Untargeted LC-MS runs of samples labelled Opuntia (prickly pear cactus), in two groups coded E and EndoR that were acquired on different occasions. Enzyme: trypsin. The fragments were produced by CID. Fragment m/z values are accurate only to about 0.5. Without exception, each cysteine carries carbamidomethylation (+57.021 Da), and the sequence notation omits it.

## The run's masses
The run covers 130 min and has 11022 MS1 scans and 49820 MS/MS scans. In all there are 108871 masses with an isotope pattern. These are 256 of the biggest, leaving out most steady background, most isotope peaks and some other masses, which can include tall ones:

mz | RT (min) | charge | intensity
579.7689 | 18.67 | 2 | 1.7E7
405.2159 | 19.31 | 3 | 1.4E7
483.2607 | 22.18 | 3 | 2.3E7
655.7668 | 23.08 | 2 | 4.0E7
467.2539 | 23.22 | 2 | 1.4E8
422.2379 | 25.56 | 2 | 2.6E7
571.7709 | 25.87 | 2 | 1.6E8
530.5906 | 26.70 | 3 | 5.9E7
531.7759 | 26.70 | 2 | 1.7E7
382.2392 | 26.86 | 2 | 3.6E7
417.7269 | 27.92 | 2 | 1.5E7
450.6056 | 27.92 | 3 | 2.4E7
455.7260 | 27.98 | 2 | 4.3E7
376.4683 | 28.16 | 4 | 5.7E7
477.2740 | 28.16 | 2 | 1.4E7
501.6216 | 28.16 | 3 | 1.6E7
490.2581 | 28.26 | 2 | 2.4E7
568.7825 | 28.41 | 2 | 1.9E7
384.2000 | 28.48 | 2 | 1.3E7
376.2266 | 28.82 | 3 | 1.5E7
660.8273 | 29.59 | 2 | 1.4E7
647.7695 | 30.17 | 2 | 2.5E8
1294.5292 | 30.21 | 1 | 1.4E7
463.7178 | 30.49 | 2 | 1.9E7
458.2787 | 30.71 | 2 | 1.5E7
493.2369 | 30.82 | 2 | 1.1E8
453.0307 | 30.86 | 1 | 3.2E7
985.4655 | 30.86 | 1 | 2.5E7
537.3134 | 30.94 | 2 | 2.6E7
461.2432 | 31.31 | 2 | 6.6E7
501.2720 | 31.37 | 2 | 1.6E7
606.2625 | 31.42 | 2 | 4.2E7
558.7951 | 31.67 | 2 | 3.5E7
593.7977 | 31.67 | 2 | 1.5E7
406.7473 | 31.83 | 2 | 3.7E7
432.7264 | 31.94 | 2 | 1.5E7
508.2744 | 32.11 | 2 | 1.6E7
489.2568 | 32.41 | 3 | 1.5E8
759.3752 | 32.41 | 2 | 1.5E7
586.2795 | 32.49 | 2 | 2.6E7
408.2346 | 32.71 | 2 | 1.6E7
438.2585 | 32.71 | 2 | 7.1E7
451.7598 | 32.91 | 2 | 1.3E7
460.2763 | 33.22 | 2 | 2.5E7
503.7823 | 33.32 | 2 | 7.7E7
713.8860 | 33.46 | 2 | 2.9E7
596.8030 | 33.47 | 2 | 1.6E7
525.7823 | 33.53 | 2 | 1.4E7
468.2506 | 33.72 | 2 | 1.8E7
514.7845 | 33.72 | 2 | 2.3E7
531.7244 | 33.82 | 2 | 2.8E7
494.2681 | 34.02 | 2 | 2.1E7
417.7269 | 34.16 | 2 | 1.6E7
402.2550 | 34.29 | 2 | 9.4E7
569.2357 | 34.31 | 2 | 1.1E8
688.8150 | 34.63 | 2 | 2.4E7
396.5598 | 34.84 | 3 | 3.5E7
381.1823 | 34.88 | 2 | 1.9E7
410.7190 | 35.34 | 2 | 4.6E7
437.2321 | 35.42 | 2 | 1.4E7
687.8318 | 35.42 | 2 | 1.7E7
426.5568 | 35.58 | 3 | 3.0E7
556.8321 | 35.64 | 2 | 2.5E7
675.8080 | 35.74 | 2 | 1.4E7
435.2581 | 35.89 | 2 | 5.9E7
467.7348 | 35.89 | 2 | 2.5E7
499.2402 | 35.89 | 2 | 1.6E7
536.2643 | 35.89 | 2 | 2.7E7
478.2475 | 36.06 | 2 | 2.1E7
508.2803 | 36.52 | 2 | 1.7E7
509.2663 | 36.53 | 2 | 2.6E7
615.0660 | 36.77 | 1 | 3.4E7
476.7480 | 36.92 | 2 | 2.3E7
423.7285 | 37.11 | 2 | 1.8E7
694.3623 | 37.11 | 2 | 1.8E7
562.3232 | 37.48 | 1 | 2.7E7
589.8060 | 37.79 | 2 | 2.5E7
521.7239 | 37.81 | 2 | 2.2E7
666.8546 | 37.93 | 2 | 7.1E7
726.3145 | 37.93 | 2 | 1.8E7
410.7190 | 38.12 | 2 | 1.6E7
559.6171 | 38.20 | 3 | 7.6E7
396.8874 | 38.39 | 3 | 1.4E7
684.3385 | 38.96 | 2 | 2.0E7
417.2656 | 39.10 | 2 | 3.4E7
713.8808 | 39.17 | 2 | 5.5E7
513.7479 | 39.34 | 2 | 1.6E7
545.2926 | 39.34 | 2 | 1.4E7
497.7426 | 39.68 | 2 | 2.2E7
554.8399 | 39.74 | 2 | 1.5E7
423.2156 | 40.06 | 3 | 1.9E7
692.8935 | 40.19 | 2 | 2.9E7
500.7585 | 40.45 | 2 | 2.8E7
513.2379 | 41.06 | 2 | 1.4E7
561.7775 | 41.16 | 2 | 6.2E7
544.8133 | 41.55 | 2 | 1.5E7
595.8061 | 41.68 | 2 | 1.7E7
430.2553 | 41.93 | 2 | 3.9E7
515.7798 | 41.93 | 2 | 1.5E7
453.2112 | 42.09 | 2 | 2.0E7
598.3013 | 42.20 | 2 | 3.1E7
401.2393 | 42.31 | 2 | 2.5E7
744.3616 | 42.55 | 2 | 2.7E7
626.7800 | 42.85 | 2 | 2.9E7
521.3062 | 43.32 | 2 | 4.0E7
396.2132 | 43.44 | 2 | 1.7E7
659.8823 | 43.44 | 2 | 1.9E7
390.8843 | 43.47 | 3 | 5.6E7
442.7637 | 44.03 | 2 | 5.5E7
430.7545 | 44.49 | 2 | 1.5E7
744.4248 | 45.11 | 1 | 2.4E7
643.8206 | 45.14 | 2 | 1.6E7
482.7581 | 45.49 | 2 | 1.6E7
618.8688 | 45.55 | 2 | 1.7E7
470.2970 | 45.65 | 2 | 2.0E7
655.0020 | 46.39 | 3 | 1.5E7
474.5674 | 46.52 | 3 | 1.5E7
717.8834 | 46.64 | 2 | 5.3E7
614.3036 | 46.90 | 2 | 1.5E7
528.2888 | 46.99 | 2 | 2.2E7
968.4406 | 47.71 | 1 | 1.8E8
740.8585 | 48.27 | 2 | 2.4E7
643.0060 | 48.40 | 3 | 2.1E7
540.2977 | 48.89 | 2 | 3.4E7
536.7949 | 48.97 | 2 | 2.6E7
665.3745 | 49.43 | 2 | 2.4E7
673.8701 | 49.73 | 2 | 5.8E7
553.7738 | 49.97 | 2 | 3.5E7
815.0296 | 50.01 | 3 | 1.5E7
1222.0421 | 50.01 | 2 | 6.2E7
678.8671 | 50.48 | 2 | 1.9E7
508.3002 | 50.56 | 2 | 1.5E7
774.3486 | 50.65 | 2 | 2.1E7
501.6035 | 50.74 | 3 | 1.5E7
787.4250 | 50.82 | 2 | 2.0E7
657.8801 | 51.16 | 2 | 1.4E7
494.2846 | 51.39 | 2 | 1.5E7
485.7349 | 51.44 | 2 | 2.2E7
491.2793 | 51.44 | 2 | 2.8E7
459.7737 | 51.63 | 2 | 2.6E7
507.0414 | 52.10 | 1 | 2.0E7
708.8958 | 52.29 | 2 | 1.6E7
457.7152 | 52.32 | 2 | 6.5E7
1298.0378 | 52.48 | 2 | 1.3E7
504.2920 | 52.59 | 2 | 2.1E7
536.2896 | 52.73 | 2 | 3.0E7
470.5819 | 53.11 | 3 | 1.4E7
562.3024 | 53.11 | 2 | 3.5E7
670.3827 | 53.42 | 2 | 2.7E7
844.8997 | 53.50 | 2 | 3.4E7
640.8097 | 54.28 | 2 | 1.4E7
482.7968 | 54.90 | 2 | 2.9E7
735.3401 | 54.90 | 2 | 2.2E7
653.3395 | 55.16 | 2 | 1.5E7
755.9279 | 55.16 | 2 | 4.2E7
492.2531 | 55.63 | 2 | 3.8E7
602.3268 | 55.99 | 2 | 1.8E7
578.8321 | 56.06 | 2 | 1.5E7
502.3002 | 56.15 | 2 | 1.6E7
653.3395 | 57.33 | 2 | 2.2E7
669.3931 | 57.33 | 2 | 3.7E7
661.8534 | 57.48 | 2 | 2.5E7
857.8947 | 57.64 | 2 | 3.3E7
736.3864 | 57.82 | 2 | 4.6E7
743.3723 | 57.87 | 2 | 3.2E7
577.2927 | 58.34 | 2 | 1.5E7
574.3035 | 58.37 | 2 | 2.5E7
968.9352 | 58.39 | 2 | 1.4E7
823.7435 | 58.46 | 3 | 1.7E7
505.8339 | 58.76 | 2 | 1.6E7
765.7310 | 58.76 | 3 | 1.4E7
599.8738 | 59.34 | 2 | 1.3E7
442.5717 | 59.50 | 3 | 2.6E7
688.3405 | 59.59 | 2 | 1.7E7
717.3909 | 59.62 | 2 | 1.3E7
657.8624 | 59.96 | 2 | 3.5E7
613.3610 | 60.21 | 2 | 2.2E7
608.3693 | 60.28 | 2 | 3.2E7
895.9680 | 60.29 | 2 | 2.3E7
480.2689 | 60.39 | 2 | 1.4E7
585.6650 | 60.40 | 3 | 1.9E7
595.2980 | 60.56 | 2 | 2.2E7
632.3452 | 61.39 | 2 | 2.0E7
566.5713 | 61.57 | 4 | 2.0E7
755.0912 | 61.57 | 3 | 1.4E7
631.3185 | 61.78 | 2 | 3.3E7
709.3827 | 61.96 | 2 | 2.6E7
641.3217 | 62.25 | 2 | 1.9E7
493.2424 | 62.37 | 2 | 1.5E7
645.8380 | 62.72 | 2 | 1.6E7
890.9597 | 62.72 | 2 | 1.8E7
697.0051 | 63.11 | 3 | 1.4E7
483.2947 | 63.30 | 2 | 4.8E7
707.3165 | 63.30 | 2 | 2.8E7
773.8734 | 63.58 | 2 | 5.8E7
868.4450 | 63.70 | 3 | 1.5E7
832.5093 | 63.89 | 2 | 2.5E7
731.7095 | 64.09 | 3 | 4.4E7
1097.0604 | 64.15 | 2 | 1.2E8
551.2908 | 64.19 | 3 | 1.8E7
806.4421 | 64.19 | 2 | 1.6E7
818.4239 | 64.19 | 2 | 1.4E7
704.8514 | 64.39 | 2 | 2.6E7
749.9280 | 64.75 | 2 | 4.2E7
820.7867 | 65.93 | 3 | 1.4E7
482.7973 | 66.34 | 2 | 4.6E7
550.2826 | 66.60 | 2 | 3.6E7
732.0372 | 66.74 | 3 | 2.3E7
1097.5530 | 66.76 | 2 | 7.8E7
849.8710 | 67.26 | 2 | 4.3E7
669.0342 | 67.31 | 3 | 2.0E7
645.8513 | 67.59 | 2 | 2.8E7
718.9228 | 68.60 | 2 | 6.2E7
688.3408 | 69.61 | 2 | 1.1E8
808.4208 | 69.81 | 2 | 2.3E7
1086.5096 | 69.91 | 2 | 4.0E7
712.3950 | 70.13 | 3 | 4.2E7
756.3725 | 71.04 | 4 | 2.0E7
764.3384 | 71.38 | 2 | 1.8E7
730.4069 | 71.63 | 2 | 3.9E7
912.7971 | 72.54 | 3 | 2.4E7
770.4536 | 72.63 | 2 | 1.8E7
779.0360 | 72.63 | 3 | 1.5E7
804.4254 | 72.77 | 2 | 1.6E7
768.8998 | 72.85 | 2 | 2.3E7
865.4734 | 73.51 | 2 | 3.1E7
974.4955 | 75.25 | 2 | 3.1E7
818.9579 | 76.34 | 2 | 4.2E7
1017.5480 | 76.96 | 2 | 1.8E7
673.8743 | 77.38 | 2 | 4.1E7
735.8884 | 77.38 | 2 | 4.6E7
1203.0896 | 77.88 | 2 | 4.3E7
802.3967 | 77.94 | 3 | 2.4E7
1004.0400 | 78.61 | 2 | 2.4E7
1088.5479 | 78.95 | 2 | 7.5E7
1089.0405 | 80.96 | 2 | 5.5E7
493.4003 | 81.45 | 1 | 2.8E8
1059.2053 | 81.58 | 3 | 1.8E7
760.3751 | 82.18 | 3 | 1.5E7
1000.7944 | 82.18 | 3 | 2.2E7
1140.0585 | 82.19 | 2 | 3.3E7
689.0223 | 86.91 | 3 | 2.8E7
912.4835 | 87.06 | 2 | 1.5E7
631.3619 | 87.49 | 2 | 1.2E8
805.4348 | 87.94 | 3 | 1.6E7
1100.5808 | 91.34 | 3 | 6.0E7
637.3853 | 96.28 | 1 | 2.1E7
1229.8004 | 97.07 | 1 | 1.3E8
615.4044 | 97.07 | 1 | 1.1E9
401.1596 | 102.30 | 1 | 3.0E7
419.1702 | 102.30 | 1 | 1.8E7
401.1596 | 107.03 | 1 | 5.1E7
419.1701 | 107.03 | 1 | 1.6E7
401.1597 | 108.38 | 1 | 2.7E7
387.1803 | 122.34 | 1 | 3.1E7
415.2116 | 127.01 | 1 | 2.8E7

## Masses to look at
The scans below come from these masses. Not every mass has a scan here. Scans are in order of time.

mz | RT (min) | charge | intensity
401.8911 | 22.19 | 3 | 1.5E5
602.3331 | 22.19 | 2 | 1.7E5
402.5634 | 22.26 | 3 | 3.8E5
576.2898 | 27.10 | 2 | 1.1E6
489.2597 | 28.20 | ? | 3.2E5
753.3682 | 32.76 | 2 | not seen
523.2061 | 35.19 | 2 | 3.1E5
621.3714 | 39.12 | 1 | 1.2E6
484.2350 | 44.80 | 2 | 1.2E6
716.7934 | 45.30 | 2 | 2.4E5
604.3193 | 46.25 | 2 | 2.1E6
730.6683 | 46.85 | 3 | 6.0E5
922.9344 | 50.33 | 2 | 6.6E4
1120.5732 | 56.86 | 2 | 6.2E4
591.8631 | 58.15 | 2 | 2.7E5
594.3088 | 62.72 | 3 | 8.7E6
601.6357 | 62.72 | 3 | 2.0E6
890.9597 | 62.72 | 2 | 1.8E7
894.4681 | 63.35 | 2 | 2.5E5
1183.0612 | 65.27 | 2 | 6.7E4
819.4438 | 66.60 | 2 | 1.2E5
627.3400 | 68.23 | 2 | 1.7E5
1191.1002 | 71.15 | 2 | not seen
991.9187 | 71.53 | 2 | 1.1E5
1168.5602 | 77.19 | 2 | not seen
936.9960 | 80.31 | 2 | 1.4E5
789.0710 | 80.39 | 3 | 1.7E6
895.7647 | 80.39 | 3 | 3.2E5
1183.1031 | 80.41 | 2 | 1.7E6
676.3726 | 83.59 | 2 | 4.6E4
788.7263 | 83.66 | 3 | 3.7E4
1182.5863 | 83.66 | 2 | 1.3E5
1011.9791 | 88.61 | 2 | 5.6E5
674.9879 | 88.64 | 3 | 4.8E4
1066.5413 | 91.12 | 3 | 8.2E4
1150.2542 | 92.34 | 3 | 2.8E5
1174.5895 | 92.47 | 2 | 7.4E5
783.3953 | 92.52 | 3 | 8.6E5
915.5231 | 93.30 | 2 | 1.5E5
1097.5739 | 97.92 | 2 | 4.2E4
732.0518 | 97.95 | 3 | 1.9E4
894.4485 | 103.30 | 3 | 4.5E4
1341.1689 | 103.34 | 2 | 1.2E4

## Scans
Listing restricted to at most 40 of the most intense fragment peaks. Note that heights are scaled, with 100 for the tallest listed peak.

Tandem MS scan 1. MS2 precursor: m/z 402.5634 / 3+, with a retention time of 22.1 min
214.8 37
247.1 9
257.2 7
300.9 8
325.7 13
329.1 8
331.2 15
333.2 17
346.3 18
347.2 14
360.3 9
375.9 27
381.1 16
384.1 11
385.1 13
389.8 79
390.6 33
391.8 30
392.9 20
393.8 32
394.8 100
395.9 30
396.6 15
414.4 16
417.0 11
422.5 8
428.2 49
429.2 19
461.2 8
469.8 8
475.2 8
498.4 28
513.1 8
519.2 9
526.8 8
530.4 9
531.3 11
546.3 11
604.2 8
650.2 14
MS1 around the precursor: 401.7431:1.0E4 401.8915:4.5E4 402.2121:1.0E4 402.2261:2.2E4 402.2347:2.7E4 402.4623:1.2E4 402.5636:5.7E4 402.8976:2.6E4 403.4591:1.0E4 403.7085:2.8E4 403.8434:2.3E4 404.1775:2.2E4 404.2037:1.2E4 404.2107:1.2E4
Proposed peptide: no confident match

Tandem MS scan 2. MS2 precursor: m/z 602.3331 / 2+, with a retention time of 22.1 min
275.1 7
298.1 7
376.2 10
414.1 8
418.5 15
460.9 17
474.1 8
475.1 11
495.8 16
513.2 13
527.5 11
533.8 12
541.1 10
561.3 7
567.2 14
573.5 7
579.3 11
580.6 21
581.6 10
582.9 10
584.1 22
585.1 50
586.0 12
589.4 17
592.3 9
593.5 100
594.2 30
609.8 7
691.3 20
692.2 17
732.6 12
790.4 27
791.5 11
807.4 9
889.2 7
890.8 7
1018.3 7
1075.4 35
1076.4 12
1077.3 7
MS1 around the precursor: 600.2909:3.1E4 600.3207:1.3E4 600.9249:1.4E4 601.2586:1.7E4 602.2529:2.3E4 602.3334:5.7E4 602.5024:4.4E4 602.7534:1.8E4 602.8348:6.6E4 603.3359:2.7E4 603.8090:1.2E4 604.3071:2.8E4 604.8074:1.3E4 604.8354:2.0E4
Proposed peptide: KGEVVSEVTGAK 0.99
Explained peaks: 275.1: y3; 298.1: b3-NH3; 376.2: y4; 414.1: b4; 475.1: y5; 513.2: b5; 593.5: precursor-H2O++; 691.3: y7; 790.4: y8; 791.5: y8 M+1; 889.2: y9; 1018.3: y10; 1075.4: y11; 1076.4: y11 M+1

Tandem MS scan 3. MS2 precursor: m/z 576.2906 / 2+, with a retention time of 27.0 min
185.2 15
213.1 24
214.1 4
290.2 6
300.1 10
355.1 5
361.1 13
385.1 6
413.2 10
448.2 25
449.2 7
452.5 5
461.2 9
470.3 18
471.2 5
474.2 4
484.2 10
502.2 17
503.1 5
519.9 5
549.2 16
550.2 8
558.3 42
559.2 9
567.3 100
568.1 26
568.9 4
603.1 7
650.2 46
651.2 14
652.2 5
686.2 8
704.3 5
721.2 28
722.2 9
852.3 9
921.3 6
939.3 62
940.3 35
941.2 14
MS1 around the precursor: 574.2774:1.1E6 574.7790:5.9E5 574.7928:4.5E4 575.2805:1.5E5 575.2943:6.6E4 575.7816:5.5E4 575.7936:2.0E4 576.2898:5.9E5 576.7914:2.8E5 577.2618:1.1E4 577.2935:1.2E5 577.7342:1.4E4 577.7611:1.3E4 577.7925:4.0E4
Proposed peptide: LVSMATTSADR 0.99
Explained peaks: 185.2: a2; 213.1: b2; 290.2: y2; 300.1: b3; 361.1: y3; 413.2: b4-H2O; 448.2: y4; 449.2: y4 M+1; 461.2: y9-H2O++; 470.3: y9++; 474.2: a5; 484.2: b5-H2O; 502.2: b5; 503.1: b5 M+1; 519.9: y10++; 549.2: y5; 567.3: precursor-H2O++; 603.1: b6; 650.2: y6; 651.2: y6 M+1; 686.2: b7-H2O; 704.3: b7; 721.2: y7; 722.2: y7 M+1; 852.3: y8; 921.3: y9-H2O; 939.3: y9; 940.3: y9 M+1

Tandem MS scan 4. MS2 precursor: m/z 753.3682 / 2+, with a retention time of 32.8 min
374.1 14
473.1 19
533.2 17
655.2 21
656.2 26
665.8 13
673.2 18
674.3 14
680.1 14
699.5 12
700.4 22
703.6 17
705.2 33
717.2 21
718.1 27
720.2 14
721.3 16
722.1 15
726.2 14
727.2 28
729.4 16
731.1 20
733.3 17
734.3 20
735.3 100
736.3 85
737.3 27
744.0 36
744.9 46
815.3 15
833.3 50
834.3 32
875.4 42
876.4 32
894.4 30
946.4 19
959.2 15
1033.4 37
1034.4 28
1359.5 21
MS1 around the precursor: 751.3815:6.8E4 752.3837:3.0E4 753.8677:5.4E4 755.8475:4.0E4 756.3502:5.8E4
Proposed peptide: VCNVSLGASEQDVK 0.99
Explained peaks: 374.1: b3; 473.1: b4; 655.2: b6-H2O; 656.2: b6-NH3; 673.2: b6; 705.2: y6; 744.0: precursor-H2O++; 815.3: y8-H2O; 833.3: y8; 834.3: y8 M+1; 946.4: y9; 1033.4: y10; 1034.4: y10 M+1; 1359.5: b13

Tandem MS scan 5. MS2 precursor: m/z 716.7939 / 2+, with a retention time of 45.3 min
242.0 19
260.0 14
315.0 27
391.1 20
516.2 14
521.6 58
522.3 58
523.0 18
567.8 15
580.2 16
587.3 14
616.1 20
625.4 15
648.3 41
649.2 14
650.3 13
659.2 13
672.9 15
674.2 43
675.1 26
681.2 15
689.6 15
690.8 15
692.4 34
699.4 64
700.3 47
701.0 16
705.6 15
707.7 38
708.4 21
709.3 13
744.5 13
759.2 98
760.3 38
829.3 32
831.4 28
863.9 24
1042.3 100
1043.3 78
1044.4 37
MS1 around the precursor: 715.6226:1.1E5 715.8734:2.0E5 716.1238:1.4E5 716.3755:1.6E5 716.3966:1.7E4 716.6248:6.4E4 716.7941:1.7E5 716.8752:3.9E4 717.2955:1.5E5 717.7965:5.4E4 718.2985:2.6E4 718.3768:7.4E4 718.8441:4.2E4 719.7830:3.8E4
Proposed peptide: DSGMPWPGDEGER 0.85
Explained peaks: 242.0: b3-H2O; 260.0: b3; 391.1: b4; 521.6: y9++; 616.1: y11++; 659.2: y12++; 674.2: b6; 707.7: precursor-H2O++; 759.2: y7; 760.3: y7 M+1; 1042.3: y9; 1043.3: y9 M+1

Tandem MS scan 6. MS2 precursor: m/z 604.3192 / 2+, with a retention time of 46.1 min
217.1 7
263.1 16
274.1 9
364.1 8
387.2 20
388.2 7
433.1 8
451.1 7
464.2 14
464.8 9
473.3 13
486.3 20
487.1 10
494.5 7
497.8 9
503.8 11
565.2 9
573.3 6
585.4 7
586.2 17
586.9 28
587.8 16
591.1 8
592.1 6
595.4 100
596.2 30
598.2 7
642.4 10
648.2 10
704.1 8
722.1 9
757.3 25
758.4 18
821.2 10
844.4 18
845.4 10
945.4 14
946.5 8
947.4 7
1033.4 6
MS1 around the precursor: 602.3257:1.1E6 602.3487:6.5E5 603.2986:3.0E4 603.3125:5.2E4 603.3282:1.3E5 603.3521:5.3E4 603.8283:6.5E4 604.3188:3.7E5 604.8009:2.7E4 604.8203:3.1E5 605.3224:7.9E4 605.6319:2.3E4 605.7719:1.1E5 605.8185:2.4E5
Proposed peptide: SEFTASVPLTR 0.85
Explained peaks: 217.1: b2; 364.1: b3; 486.3: y4; 585.4: y5; 595.4: precursor-H2O++; 704.1: b7-H2O; 722.1: b7; 844.4: y8; 845.4: y8 M+1; 1033.4: b10

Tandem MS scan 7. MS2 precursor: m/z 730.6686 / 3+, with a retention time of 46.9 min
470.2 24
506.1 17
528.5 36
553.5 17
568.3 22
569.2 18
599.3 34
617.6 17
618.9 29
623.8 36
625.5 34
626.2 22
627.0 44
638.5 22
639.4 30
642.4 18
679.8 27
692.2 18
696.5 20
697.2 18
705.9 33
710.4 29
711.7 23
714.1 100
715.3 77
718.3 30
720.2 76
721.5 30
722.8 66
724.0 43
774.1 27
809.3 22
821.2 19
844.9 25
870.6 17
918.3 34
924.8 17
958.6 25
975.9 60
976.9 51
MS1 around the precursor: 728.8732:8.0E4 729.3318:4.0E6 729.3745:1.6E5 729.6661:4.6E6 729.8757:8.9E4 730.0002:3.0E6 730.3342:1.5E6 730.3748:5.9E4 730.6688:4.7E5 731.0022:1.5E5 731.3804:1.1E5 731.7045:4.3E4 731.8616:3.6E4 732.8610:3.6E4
Proposed peptide: no reliable match

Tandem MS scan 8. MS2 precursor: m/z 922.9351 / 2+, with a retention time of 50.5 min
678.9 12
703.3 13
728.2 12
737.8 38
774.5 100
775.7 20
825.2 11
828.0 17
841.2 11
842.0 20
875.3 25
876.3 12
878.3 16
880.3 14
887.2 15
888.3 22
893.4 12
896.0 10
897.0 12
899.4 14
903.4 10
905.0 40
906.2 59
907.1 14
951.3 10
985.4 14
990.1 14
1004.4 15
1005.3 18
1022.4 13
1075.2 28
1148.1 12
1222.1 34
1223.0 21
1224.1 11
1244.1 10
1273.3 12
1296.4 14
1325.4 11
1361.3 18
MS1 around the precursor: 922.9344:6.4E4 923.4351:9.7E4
Proposed peptide: TGNVIADVAEGDAEDVNR 0.90
Explained peaks: 703.3: y6; 737.8: y14++; 841.2: b9; 875.3: y8; 876.3: y8 M+1; 1004.4: y9; 1075.2: y10

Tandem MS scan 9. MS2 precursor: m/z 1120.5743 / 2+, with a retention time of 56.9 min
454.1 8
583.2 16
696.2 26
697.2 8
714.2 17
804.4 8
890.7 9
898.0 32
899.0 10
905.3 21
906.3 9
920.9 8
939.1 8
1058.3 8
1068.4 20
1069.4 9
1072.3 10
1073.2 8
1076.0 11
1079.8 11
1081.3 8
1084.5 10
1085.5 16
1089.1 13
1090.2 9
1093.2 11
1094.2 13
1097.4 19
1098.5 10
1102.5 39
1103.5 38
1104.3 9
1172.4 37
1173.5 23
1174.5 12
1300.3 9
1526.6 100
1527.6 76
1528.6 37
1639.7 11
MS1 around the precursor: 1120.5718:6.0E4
Proposed peptide: EQTIEIPEQPAVTTDNVSIR 0.90
Explained peaks: 454.1: b4-H2O; 583.2: b5-H2O; 696.2: b6-H2O; 714.2: b6; 804.4: y7; 905.3: y8; 906.3: y8 M+1; 1068.4: b9; 1069.4: b9 M+1; 1172.4: y11; 1173.5: y11 M+1; 1526.6: y14; 1527.6: y14 M+1; 1639.7: y15

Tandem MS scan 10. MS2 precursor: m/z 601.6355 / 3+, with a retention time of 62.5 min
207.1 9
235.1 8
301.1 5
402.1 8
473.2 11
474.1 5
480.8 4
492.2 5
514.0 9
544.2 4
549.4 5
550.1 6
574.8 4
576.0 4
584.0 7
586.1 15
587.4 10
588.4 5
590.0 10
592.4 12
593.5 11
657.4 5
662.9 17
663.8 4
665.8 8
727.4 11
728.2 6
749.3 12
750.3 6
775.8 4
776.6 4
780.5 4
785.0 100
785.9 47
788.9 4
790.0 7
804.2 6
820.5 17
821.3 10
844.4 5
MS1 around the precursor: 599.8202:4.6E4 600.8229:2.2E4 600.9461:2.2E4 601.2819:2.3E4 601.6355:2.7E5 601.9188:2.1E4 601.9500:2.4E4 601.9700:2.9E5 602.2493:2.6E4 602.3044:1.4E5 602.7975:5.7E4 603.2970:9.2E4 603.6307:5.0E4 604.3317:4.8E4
Proposed peptide: no confident match

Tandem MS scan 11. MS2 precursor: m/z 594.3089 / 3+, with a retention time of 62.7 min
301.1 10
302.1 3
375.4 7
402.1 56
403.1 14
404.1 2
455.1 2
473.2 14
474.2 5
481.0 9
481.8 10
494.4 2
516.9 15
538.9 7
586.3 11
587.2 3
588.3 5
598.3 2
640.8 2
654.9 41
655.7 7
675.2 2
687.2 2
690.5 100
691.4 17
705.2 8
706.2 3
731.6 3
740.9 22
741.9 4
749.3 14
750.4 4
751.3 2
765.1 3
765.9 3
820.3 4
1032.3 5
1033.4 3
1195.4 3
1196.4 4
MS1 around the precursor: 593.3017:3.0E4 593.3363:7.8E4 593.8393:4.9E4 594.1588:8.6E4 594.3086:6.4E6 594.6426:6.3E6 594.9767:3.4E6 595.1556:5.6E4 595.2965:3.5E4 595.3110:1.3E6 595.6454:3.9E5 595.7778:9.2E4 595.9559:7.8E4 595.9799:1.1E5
Proposed peptide: YADELIANAAYIATPGK 0.90
Explained peaks: 301.1: y3; 375.4: y7++; 402.1: y4; 403.1: y4 M+1; 455.1: y5-H2O; 473.2: y5; 474.2: y5 M+1; 481.0: b9++; 516.9: b10++; 538.9: y11++; 586.3: y6; 587.2: y6 M+1; 588.3: precursor-H2O+++; 598.3: b11++; 654.9: b12++; 687.2: b6-H2O; 690.5: b13++; 705.2: b6; 706.2: b6 M+1; 740.9: b14++; 749.3: y7; 750.4: y7 M+1; 820.3: y8; 1032.3: b10; 1033.4: b10 M+1; 1195.4: b11

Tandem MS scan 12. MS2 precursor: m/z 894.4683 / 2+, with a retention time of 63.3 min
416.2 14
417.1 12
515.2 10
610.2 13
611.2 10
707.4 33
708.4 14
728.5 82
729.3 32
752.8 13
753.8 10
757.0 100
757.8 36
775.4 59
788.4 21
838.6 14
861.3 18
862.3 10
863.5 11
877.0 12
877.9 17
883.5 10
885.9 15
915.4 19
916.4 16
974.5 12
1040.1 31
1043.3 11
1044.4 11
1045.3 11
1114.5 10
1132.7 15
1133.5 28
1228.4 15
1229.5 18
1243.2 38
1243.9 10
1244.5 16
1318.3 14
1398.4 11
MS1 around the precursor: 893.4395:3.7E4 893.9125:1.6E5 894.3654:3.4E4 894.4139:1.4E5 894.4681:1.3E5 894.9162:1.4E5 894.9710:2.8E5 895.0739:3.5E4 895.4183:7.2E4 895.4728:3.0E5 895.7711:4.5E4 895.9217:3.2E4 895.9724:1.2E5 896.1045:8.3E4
Proposed peptide: GEFLINAQGEDVVAGIR 0.90
Explained peaks: 416.2: y4; 515.2: y5; 915.4: y9; 1043.3: y10; 1114.5: y11; 1228.4: y12

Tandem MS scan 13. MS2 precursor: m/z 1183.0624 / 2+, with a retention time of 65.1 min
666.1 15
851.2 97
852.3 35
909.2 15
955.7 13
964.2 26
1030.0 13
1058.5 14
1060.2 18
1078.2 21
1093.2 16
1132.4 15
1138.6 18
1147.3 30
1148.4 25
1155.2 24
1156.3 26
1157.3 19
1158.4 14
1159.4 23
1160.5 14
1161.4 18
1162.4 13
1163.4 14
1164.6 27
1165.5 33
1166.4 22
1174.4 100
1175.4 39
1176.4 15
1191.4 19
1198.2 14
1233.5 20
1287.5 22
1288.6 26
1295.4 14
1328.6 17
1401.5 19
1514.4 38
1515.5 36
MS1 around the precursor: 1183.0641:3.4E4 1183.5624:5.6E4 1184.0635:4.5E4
Proposed peptide: LDFQSDDQEIPLIGQSTSSER 0.90
Explained peaks: 666.1: y6; 851.2: y8; 852.3: y8 M+1; 964.2: y9; 1060.2: b9-H2O; 1078.2: b9; 1156.3: y11-H2O; 1157.3: y11-H2O M+1; 1174.4: y11; 1175.4: y11 M+1; 1191.4: b10; 1287.5: y12; 1288.6: b11; 1401.5: b12; 1514.4: b13; 1515.5: b13 M+1

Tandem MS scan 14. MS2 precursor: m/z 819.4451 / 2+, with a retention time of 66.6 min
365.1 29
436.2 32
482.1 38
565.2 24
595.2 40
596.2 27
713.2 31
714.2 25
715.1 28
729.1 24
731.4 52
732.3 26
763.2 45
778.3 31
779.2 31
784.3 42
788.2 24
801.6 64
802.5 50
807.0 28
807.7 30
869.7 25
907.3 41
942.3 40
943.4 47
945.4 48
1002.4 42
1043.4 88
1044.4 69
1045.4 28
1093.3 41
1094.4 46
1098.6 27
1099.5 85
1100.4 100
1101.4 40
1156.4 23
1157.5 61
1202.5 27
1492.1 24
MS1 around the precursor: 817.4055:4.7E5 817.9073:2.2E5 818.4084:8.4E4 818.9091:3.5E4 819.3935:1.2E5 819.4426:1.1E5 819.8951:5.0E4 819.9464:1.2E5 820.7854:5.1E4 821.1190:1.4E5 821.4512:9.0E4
Proposed peptide: LPEAAITYVDLYAAK 0.99
Explained peaks: 482.1: b5; 565.2: y5; 595.2: b6; 779.2: y7; 942.3: y8; 1043.4: y9; 1044.4: y9 M+1; 1156.4: y10

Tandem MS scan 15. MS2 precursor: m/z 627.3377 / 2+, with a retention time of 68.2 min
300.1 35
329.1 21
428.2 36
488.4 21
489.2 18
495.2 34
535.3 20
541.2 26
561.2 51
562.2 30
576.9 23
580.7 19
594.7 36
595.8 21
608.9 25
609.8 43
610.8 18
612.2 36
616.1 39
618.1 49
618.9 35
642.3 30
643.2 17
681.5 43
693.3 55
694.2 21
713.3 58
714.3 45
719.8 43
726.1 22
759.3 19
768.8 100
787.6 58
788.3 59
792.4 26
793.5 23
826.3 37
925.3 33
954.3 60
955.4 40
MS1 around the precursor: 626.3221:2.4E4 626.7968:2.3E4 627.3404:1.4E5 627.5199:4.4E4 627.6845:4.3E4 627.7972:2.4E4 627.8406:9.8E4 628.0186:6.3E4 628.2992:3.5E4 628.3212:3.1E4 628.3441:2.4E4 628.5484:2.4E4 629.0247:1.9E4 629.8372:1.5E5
Proposed peptide: IWQIAFGSGFK 0.35; LWQIAFGSGFK 0.30; IWQLAFGSGFK 0.30
Explained peaks (first sequence): 300.1: b2; 428.2: b3; 495.2: y5; 541.2: b4; 612.2: b5; 618.1: precursor-H2O++; 642.3: y6; 713.3: y7; 759.3: b6; 826.3: y8; 954.3: y9; 955.4: y9 M+1

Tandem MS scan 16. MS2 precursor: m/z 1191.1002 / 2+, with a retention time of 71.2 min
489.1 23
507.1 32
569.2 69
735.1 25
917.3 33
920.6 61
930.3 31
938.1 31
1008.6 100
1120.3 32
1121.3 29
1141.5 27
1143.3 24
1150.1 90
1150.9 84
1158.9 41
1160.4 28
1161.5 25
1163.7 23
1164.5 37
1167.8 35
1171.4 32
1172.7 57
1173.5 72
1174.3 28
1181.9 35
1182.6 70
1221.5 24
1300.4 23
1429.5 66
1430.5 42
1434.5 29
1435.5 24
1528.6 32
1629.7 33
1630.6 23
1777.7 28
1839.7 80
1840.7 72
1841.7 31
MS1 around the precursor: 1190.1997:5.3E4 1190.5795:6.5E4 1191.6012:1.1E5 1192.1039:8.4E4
Proposed peptide: QPQSTPLTVEEQIM[Oxidation]TIYTGTK 0.90
Explained peaks: 569.2: y5; 735.1: b7-NH3; 920.6: y16++; 930.3: y8; 1171.4: y10; 1181.9: precursor-H2O++; 1300.4: y11; 1429.5: y12; 1430.5: y12 M+1; 1434.5: b13-NH3; 1435.5: b13-NH3 M+1; 1528.6: y13; 1629.7: y14; 1630.6: y14 M+1; 1839.7: y16; 1840.7: y16 M+1

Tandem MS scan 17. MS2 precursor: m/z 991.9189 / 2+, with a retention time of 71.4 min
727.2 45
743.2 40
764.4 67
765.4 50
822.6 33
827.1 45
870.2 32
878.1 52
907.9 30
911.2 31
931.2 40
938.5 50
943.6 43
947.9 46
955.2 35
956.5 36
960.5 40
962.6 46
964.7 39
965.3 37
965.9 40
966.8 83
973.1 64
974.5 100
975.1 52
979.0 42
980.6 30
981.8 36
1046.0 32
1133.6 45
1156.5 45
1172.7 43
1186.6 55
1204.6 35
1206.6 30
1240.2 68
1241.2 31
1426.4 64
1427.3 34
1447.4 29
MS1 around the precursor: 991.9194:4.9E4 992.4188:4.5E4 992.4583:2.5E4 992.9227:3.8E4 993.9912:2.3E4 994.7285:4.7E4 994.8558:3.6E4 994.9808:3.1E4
Proposed peptide: DNLTLWTSDTQDQMDEA 0.90
Explained peaks: 743.2: b6; 931.2: b8; 1240.2: y11; 1241.2: y11 M+1; 1426.4: y12; 1427.3: y12 M+1

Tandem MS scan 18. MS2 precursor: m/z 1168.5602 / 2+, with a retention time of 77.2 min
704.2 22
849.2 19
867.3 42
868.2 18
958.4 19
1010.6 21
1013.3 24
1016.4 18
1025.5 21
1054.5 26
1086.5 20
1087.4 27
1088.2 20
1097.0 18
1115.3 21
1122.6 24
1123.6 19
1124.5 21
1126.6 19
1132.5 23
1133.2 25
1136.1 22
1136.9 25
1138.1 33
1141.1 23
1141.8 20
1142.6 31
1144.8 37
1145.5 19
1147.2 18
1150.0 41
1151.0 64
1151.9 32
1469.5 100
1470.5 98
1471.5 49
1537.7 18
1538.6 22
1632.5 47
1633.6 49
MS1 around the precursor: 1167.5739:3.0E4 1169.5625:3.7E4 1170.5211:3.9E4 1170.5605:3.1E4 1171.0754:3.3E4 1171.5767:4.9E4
Proposed peptide: DIFGDGVYPDVAATNLYYGGTK 0.60
Explained peaks: 704.2: b7; 849.2: b8-H2O; 867.3: b8; 868.2: b8 M+1; 1016.4: y9; 1054.5: y20++; 1087.4: y10; 1088.2: y10 M+1; 1469.5: y14; 1470.5: y14 M+1; 1632.5: y15; 1633.6: y15 M+1

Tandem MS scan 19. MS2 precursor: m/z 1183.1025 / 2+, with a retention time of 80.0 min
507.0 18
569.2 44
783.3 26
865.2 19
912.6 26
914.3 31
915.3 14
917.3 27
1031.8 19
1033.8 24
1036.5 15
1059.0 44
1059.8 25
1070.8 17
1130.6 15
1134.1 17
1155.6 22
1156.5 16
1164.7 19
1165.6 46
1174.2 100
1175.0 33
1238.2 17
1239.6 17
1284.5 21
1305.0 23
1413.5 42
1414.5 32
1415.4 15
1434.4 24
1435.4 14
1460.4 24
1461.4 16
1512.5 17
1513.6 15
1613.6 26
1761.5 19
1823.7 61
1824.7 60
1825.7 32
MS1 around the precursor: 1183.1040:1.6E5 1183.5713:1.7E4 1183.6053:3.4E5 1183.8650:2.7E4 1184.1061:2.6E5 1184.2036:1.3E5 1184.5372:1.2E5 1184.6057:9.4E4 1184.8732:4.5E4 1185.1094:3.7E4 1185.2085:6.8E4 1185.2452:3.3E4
Compared with scan 16, the neutral mass is about 16.00 Da lighter. Recurring here: scan 16's y5. Moved by the same mass: scan 16's y8 to 914.3, y10 to 1155.6, y11 to 1284.5, y12 to 1413.5, y13 to 1512.5.
Proposed peptide: QPQSTPLTVEEQIMTIYTGTK 0.99
Explained peaks: 569.2: y5; 783.3: y7; 912.6: y16++; 914.3: y8; 915.3: y8 M+1; 1155.6: y10; 1156.5: y10 M+1; 1174.2: precursor-H2O++; 1284.5: y11; 1413.5: y12; 1414.5: y12 M+1; 1512.5: y13; 1513.6: y13 M+1; 1613.6: y14; 1823.7: y16; 1824.7: y16 M+1

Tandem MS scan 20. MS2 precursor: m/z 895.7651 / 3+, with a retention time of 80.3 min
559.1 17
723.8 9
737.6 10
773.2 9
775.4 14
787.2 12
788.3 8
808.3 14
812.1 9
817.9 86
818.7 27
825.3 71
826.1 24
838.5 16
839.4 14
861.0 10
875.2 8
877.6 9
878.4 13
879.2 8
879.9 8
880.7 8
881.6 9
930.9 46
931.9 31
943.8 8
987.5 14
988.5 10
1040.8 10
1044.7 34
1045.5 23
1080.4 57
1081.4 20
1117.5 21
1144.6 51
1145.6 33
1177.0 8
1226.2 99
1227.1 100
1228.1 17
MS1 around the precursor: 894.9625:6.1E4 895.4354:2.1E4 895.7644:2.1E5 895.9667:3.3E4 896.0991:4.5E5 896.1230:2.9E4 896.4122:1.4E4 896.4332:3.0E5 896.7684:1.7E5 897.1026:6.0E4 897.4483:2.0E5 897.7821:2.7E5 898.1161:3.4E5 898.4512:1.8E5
Proposed peptide: SFYEANLALTEEFPKFEFYDPK 0.90
Explained peaks: 723.8: y11++; 808.3: b7-NH3; 817.9: y20+++; 825.3: b7; 826.1: b7 M+1; 878.4: b8-H2O; 930.9: y15++; 987.5: y16++; 1044.7: y17++; 1080.4: y18++; 1144.6: y19++; 1226.2: y20++

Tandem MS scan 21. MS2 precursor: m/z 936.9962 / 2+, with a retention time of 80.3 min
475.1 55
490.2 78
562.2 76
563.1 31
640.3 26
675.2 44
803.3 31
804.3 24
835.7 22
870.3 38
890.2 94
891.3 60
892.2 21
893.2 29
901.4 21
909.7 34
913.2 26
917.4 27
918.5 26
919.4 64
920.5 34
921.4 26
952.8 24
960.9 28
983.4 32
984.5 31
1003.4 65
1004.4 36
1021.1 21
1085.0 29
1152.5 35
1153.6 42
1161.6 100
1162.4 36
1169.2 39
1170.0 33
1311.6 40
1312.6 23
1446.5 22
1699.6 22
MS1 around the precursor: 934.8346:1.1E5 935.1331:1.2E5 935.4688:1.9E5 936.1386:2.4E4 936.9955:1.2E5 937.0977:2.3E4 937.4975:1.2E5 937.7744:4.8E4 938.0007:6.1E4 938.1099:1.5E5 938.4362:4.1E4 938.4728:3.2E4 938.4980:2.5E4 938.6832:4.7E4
Proposed peptide: LEALSDQIISQISGGWR 0.90
Explained peaks: 475.1: y4; 562.2: y5; 563.1: y5 M+1; 675.2: y6; 803.3: y7; 870.3: b8; 890.2: y8; 891.3: y8 M+1; 983.4: b9; 1003.4: y9; 1004.4: y9 M+1; 1311.6: b12; 1312.6: b12 M+1; 1446.5: y13

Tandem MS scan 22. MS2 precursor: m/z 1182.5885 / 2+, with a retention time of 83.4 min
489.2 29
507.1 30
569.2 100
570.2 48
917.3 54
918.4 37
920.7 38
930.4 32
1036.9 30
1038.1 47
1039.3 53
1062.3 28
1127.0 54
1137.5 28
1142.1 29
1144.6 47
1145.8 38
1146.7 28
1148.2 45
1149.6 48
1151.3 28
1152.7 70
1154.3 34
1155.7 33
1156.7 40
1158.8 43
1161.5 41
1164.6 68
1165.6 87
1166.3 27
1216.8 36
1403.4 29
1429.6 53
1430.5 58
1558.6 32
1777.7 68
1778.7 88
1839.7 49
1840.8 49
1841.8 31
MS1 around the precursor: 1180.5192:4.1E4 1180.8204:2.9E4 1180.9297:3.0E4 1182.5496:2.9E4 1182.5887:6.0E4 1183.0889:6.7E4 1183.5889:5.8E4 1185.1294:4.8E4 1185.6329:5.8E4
Compared with scan 16, this peptide measures about 17.02 Da lighter. The peaks in common include scan 16's y5, y8, y12, y16 and y16++.
Proposed peptide: [Gln->pyro-Glu]-QPQSTPLTVEEQIM[Oxidation]TIYTGTK 0.90
Explained peaks: 507.1: b5-H2O; 569.2: y5; 570.2: y5 M+1; 917.3: b9-H2O; 918.4: b9-H2O M+1; 920.7: y16++; 930.4: y8; 1127.0: y20++; 1429.6: y12; 1430.5: y12 M+1; 1777.7: b16-H2O; 1839.7: y16; 1840.8: y16 M+1

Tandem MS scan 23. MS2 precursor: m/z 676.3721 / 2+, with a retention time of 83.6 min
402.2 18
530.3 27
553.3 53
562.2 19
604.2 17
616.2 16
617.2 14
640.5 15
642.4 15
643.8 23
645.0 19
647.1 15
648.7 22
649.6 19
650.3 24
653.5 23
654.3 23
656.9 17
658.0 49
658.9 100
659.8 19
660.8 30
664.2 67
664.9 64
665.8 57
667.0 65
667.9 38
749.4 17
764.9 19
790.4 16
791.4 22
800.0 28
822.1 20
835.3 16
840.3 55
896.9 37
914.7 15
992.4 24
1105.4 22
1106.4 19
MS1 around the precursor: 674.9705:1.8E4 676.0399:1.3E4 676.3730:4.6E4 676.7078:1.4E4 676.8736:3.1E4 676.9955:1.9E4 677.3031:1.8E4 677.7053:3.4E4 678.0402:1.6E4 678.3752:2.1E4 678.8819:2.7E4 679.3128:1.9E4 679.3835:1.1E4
Proposed peptide: FVLSDLFQNLR 0.99
Explained peaks: 402.2: y3; 530.3: y4; 553.3: y9++; 562.2: b5; 667.0: precursor-H2O++; 790.4: y6; 992.4: y8; 1105.4: y9; 1106.4: y9 M+1

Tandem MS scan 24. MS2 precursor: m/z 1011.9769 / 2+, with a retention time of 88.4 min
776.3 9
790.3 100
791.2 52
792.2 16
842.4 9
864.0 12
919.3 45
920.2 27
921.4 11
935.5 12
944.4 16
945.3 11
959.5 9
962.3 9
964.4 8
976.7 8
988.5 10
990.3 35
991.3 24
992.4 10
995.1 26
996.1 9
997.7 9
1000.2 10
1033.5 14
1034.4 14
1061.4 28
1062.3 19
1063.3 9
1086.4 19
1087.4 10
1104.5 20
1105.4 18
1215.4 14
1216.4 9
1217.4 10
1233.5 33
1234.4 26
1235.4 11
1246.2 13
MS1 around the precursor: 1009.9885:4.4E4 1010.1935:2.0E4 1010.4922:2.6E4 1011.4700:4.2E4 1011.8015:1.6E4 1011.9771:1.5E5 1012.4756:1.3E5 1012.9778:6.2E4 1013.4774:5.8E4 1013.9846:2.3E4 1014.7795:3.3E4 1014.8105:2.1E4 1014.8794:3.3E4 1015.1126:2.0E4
Proposed peptide: DVVTFLTWAAEPEMEER 0.90
Explained peaks: 776.3: b7; 790.3: y6; 791.2: y6 M+1; 919.3: y7; 920.2: y7 M+1; 944.4: b8-H2O; 945.3: b8-H2O M+1; 990.3: y8; 991.3: y8 M+1; 1033.5: b9; 1061.4: y9; 1062.3: y9 M+1; 1104.5: b10; 1233.5: b11; 1234.4: b11 M+1

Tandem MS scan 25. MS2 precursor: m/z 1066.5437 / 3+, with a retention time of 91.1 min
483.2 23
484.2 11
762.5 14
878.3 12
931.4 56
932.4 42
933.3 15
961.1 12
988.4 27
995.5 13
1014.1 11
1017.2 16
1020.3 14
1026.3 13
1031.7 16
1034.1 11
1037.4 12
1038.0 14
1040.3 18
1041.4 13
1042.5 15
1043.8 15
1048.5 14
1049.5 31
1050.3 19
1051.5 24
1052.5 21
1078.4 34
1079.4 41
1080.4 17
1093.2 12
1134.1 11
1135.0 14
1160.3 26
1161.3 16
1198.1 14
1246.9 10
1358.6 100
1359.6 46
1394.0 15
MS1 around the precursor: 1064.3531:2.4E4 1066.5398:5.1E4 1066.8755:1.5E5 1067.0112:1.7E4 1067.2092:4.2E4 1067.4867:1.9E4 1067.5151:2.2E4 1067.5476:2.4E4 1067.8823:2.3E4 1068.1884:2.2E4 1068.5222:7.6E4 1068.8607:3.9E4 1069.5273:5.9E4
Proposed peptide: AAVVAAPPAEPSEEEINPFSIFPSPLENFK 0.60
Explained peaks: 483.2: b6; 931.4: y8; 932.4: y8 M+1; 1051.5: b21-H2O++; 1078.4: y9; 1134.1: b22++; 1358.6: y24++; 1394.0: y25++

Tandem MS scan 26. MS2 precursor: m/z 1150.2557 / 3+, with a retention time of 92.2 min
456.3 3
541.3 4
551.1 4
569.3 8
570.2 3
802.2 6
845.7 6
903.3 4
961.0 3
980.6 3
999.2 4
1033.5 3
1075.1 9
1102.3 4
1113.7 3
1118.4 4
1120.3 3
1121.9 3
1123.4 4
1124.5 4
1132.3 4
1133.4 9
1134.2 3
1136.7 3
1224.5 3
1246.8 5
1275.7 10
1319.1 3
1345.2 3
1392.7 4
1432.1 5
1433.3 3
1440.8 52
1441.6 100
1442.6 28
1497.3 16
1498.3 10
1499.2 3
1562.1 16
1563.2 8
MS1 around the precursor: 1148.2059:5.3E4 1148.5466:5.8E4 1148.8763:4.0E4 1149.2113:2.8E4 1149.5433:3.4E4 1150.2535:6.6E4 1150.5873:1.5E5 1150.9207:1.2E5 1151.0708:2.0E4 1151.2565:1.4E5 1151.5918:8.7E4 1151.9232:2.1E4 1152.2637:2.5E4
Proposed peptide: GLGVELPFSGGGLTEMVDSPVAQNLYVSSIFHK 0.90
Explained peaks: 456.3: b5; 569.3: b6; 570.2: b6 M+1; 802.2: y14++; 845.7: y15++; 903.3: y16++; 961.0: y27+++; 980.6: y8; 1133.4: y20++; 1246.8: y23++; 1440.8: y27++; 1497.3: y28++; 1562.1: y29++

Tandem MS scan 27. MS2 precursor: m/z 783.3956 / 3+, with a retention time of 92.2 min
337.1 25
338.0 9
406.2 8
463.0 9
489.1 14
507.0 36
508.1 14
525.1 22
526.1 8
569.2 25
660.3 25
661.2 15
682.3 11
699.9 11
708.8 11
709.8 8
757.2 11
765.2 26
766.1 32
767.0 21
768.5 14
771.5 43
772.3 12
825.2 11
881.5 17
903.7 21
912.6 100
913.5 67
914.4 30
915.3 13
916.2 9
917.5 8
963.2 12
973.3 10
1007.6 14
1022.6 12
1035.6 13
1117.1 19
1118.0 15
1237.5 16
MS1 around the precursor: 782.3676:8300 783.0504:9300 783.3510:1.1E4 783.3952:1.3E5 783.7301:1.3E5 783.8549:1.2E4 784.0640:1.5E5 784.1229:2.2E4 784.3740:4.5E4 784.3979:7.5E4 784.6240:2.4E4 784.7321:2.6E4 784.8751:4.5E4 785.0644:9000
Proposed peptide: [Gln->pyro-Glu]-QPQSTPLTVEEQIMTIYTGTK 0.90
Explained peaks: 337.1: b3; 406.2: y4; 507.0: b5-H2O; 508.1: b5-H2O M+1; 525.1: b5; 526.1: b5 M+1; 569.2: y5; 682.3: y6; 708.8: b13-H2O++; 757.2: y13++; 881.5: b16-H2O++; 912.6: y16++; 963.2: y17++ or b17-H2O++; 1022.6: b18++

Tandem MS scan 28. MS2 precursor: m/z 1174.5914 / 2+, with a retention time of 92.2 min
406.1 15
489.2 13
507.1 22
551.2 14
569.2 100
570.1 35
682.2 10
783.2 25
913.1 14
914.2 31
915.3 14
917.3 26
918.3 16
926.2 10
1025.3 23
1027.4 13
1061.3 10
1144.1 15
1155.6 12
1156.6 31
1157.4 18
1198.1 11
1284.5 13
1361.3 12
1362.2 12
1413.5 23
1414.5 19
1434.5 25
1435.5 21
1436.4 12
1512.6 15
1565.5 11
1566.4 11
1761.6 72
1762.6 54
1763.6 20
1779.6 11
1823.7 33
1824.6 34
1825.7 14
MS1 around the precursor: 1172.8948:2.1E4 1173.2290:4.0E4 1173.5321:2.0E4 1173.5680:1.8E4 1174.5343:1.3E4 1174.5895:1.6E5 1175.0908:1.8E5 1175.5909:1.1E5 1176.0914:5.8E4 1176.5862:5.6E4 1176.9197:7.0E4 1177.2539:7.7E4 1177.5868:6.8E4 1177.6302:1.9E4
Same neutral mass as scan 27, in a different charge state and at about the same time. Shared peaks include that scan's y4, y5 and y6.
Proposed peptide: [Gln->pyro-Glu]-QPQSTPLTVEEQIMTIYTGTK 0.99
Explained peaks: 406.1: y4; 507.1: b5-H2O; 551.2: y5-H2O; 569.2: y5; 570.1: y5 M+1; 682.2: y6; 783.2: y7; 914.2: y8; 915.3: y8 M+1; 917.3: b9-H2O; 1027.4: y9; 1061.3: y19-H2O++; 1284.5: y11; 1413.5: y12; 1414.5: y12 M+1; 1434.5: b13; 1435.5: b13 M+1; 1512.6: y13; 1565.5: b14; 1566.4: b14 M+1; 1779.6: b16; 1823.7: y16; 1824.6: y16 M+1

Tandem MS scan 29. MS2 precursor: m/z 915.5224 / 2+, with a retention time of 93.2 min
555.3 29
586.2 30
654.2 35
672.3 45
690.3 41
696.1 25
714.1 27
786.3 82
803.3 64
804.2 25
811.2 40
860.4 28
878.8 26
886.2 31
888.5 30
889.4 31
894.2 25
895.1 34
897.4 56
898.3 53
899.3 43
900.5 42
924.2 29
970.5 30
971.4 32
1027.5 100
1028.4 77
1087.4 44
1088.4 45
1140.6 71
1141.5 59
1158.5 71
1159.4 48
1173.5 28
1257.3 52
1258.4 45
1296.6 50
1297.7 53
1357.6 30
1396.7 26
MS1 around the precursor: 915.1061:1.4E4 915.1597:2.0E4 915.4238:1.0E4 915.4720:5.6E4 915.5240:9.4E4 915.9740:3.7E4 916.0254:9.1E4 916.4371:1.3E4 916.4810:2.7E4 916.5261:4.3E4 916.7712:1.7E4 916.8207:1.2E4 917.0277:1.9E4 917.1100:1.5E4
Proposed peptide: YDGVVGVLGAIEAINVLK 0.99
Explained peaks: 586.2: y5; 672.3: b7-H2O; 690.3: b7; 786.3: y7; 803.3: b8; 804.2: b8 M+1; 860.4: b9; 970.5: y9; 1027.5: y10; 1028.4: y10 M+1; 1140.6: y11; 1141.5: y11 M+1; 1173.5: b12; 1296.6: y13; 1357.6: b14

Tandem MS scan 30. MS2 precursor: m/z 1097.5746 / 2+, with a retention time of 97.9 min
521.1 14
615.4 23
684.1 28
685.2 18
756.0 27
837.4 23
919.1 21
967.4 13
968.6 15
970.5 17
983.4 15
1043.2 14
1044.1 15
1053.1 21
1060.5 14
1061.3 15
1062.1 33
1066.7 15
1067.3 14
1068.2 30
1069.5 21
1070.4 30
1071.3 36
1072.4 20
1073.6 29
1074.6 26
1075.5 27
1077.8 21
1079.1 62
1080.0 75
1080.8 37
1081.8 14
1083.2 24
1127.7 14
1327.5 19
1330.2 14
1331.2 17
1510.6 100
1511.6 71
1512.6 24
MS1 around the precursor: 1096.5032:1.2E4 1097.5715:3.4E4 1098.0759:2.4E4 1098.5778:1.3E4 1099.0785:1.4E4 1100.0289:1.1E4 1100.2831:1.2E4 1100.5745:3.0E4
Proposed peptide: DLEYYPSGSIVDGLAAALLAR 0.90
Explained peaks: 521.1: b4; 684.1: b5; 756.0: y16++; 837.4: y9-H2O or y17++; 919.1: y18++; 970.5: y10; 983.4: y19++; 1069.5: y11; 1510.6: y16; 1511.6: y16 M+1

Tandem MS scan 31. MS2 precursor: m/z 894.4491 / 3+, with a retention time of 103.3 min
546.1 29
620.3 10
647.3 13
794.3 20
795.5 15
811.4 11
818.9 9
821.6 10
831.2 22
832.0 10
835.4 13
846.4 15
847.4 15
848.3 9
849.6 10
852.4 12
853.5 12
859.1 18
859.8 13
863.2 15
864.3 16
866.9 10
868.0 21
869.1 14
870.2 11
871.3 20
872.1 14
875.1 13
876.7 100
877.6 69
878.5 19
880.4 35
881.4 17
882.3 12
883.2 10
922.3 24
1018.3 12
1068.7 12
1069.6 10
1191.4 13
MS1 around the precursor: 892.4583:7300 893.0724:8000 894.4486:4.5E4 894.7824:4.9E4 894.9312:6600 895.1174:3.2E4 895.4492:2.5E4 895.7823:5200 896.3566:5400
Proposed peptide: VEDLYNLMNVVLQEVQFTDQQR 0.90
Explained peaks: 546.1: y4; 620.3: b5; 647.3: y5; 794.3: y6; 831.2: b14++; 852.4: y14++; 871.3: b15-H2O++; 880.4: b15++; 922.3: y7; 1068.7: b18++; 1191.4: b10

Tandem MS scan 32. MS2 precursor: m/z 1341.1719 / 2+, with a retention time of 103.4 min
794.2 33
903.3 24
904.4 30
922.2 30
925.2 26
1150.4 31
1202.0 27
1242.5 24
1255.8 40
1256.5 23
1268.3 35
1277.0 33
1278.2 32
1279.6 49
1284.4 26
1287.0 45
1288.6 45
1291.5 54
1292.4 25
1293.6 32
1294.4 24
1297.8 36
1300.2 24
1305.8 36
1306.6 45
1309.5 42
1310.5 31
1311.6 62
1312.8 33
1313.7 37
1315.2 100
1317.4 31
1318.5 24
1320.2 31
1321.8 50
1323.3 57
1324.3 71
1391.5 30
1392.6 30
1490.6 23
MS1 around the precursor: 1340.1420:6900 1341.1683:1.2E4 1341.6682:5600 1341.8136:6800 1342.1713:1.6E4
Proposed peptide: VEDLYNLMNVVLQEVQFTDQQR 0.90
Explained peaks: 794.2: y6; 904.4: y7-H2O; 922.2: y7; 1150.4: y9; 1291.5: y21++; 1391.5: y11; 1392.6: y11 M+1; 1490.6: y12

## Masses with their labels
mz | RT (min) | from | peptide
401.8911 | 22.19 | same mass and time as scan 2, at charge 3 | KGEVVSEVTGAK
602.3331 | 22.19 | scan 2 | KGEVVSEVTGAK
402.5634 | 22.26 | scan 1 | unlabelled
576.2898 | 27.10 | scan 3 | LVSMATTSADR
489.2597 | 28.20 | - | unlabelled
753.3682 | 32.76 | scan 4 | VCNVSLGASEQDVK
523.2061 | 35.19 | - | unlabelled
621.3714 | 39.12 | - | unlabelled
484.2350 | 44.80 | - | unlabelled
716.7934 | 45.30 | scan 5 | DSGMPWPGDEGER
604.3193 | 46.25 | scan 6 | SEFTASVPLTR
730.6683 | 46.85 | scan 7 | unlabelled
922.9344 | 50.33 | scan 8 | TGNVIADVAEGDAEDVNR
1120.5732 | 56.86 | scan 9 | EQTIEIPEQPAVTTDNVSIR
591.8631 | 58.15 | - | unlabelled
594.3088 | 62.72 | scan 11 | YADELIANAAYIATPGK
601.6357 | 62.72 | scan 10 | unlabelled
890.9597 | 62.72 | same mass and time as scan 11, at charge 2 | YADELIANAAYIATPGK
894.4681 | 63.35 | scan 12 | GEFLINAQGEDVVAGIR
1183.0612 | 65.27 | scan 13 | LDFQSDDQEIPLIGQSTSSER
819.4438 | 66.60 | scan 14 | LPEAAITYVDLYAAK
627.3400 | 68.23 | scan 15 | IWQIAFGSGFK (I or L uncertain)
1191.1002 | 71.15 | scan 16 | QPQSTPLTVEEQIM[Oxidation]TIYTGTK
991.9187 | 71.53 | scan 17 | DNLTLWTSDTQDQMDEA
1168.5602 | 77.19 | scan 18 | DIFGDGVYPDVAATNLYYGGTK (uncertain)
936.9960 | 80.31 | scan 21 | LEALSDQIISQISGGWR
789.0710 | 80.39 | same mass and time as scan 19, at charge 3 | QPQSTPLTVEEQIMTIYTGTK
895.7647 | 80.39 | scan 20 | SFYEANLALTEEFPKFEFYDPK
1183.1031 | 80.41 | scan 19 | QPQSTPLTVEEQIMTIYTGTK
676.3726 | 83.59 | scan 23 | FVLSDLFQNLR
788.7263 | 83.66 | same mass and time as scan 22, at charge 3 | [Gln->pyro-Glu]-QPQSTPLTVEEQIM[Oxidation]TIYTGTK
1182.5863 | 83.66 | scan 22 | [Gln->pyro-Glu]-QPQSTPLTVEEQIM[Oxidation]TIYTGTK
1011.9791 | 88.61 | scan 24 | DVVTFLTWAAEPEMEER
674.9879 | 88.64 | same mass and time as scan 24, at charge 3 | DVVTFLTWAAEPEMEER
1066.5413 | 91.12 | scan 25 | AAVVAAPPAEPSEEEINPFSIFPSPLENFK (uncertain)
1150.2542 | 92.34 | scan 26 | GLGVELPFSGGGLTEMVDSPVAQNLYVSSIFHK
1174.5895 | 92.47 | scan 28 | [Gln->pyro-Glu]-QPQSTPLTVEEQIMTIYTGTK
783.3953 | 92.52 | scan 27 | [Gln->pyro-Glu]-QPQSTPLTVEEQIMTIYTGTK
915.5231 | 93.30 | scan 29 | YDGVVGVLGAIEAINVLK
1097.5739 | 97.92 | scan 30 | DLEYYPSGSIVDGLAAALLAR
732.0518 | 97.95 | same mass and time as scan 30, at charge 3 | DLEYYPSGSIVDGLAAALLAR
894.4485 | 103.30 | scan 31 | VEDLYNLMNVVLQEVQFTDQQR
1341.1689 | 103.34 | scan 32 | VEDLYNLMNVVLQEVQFTDQQR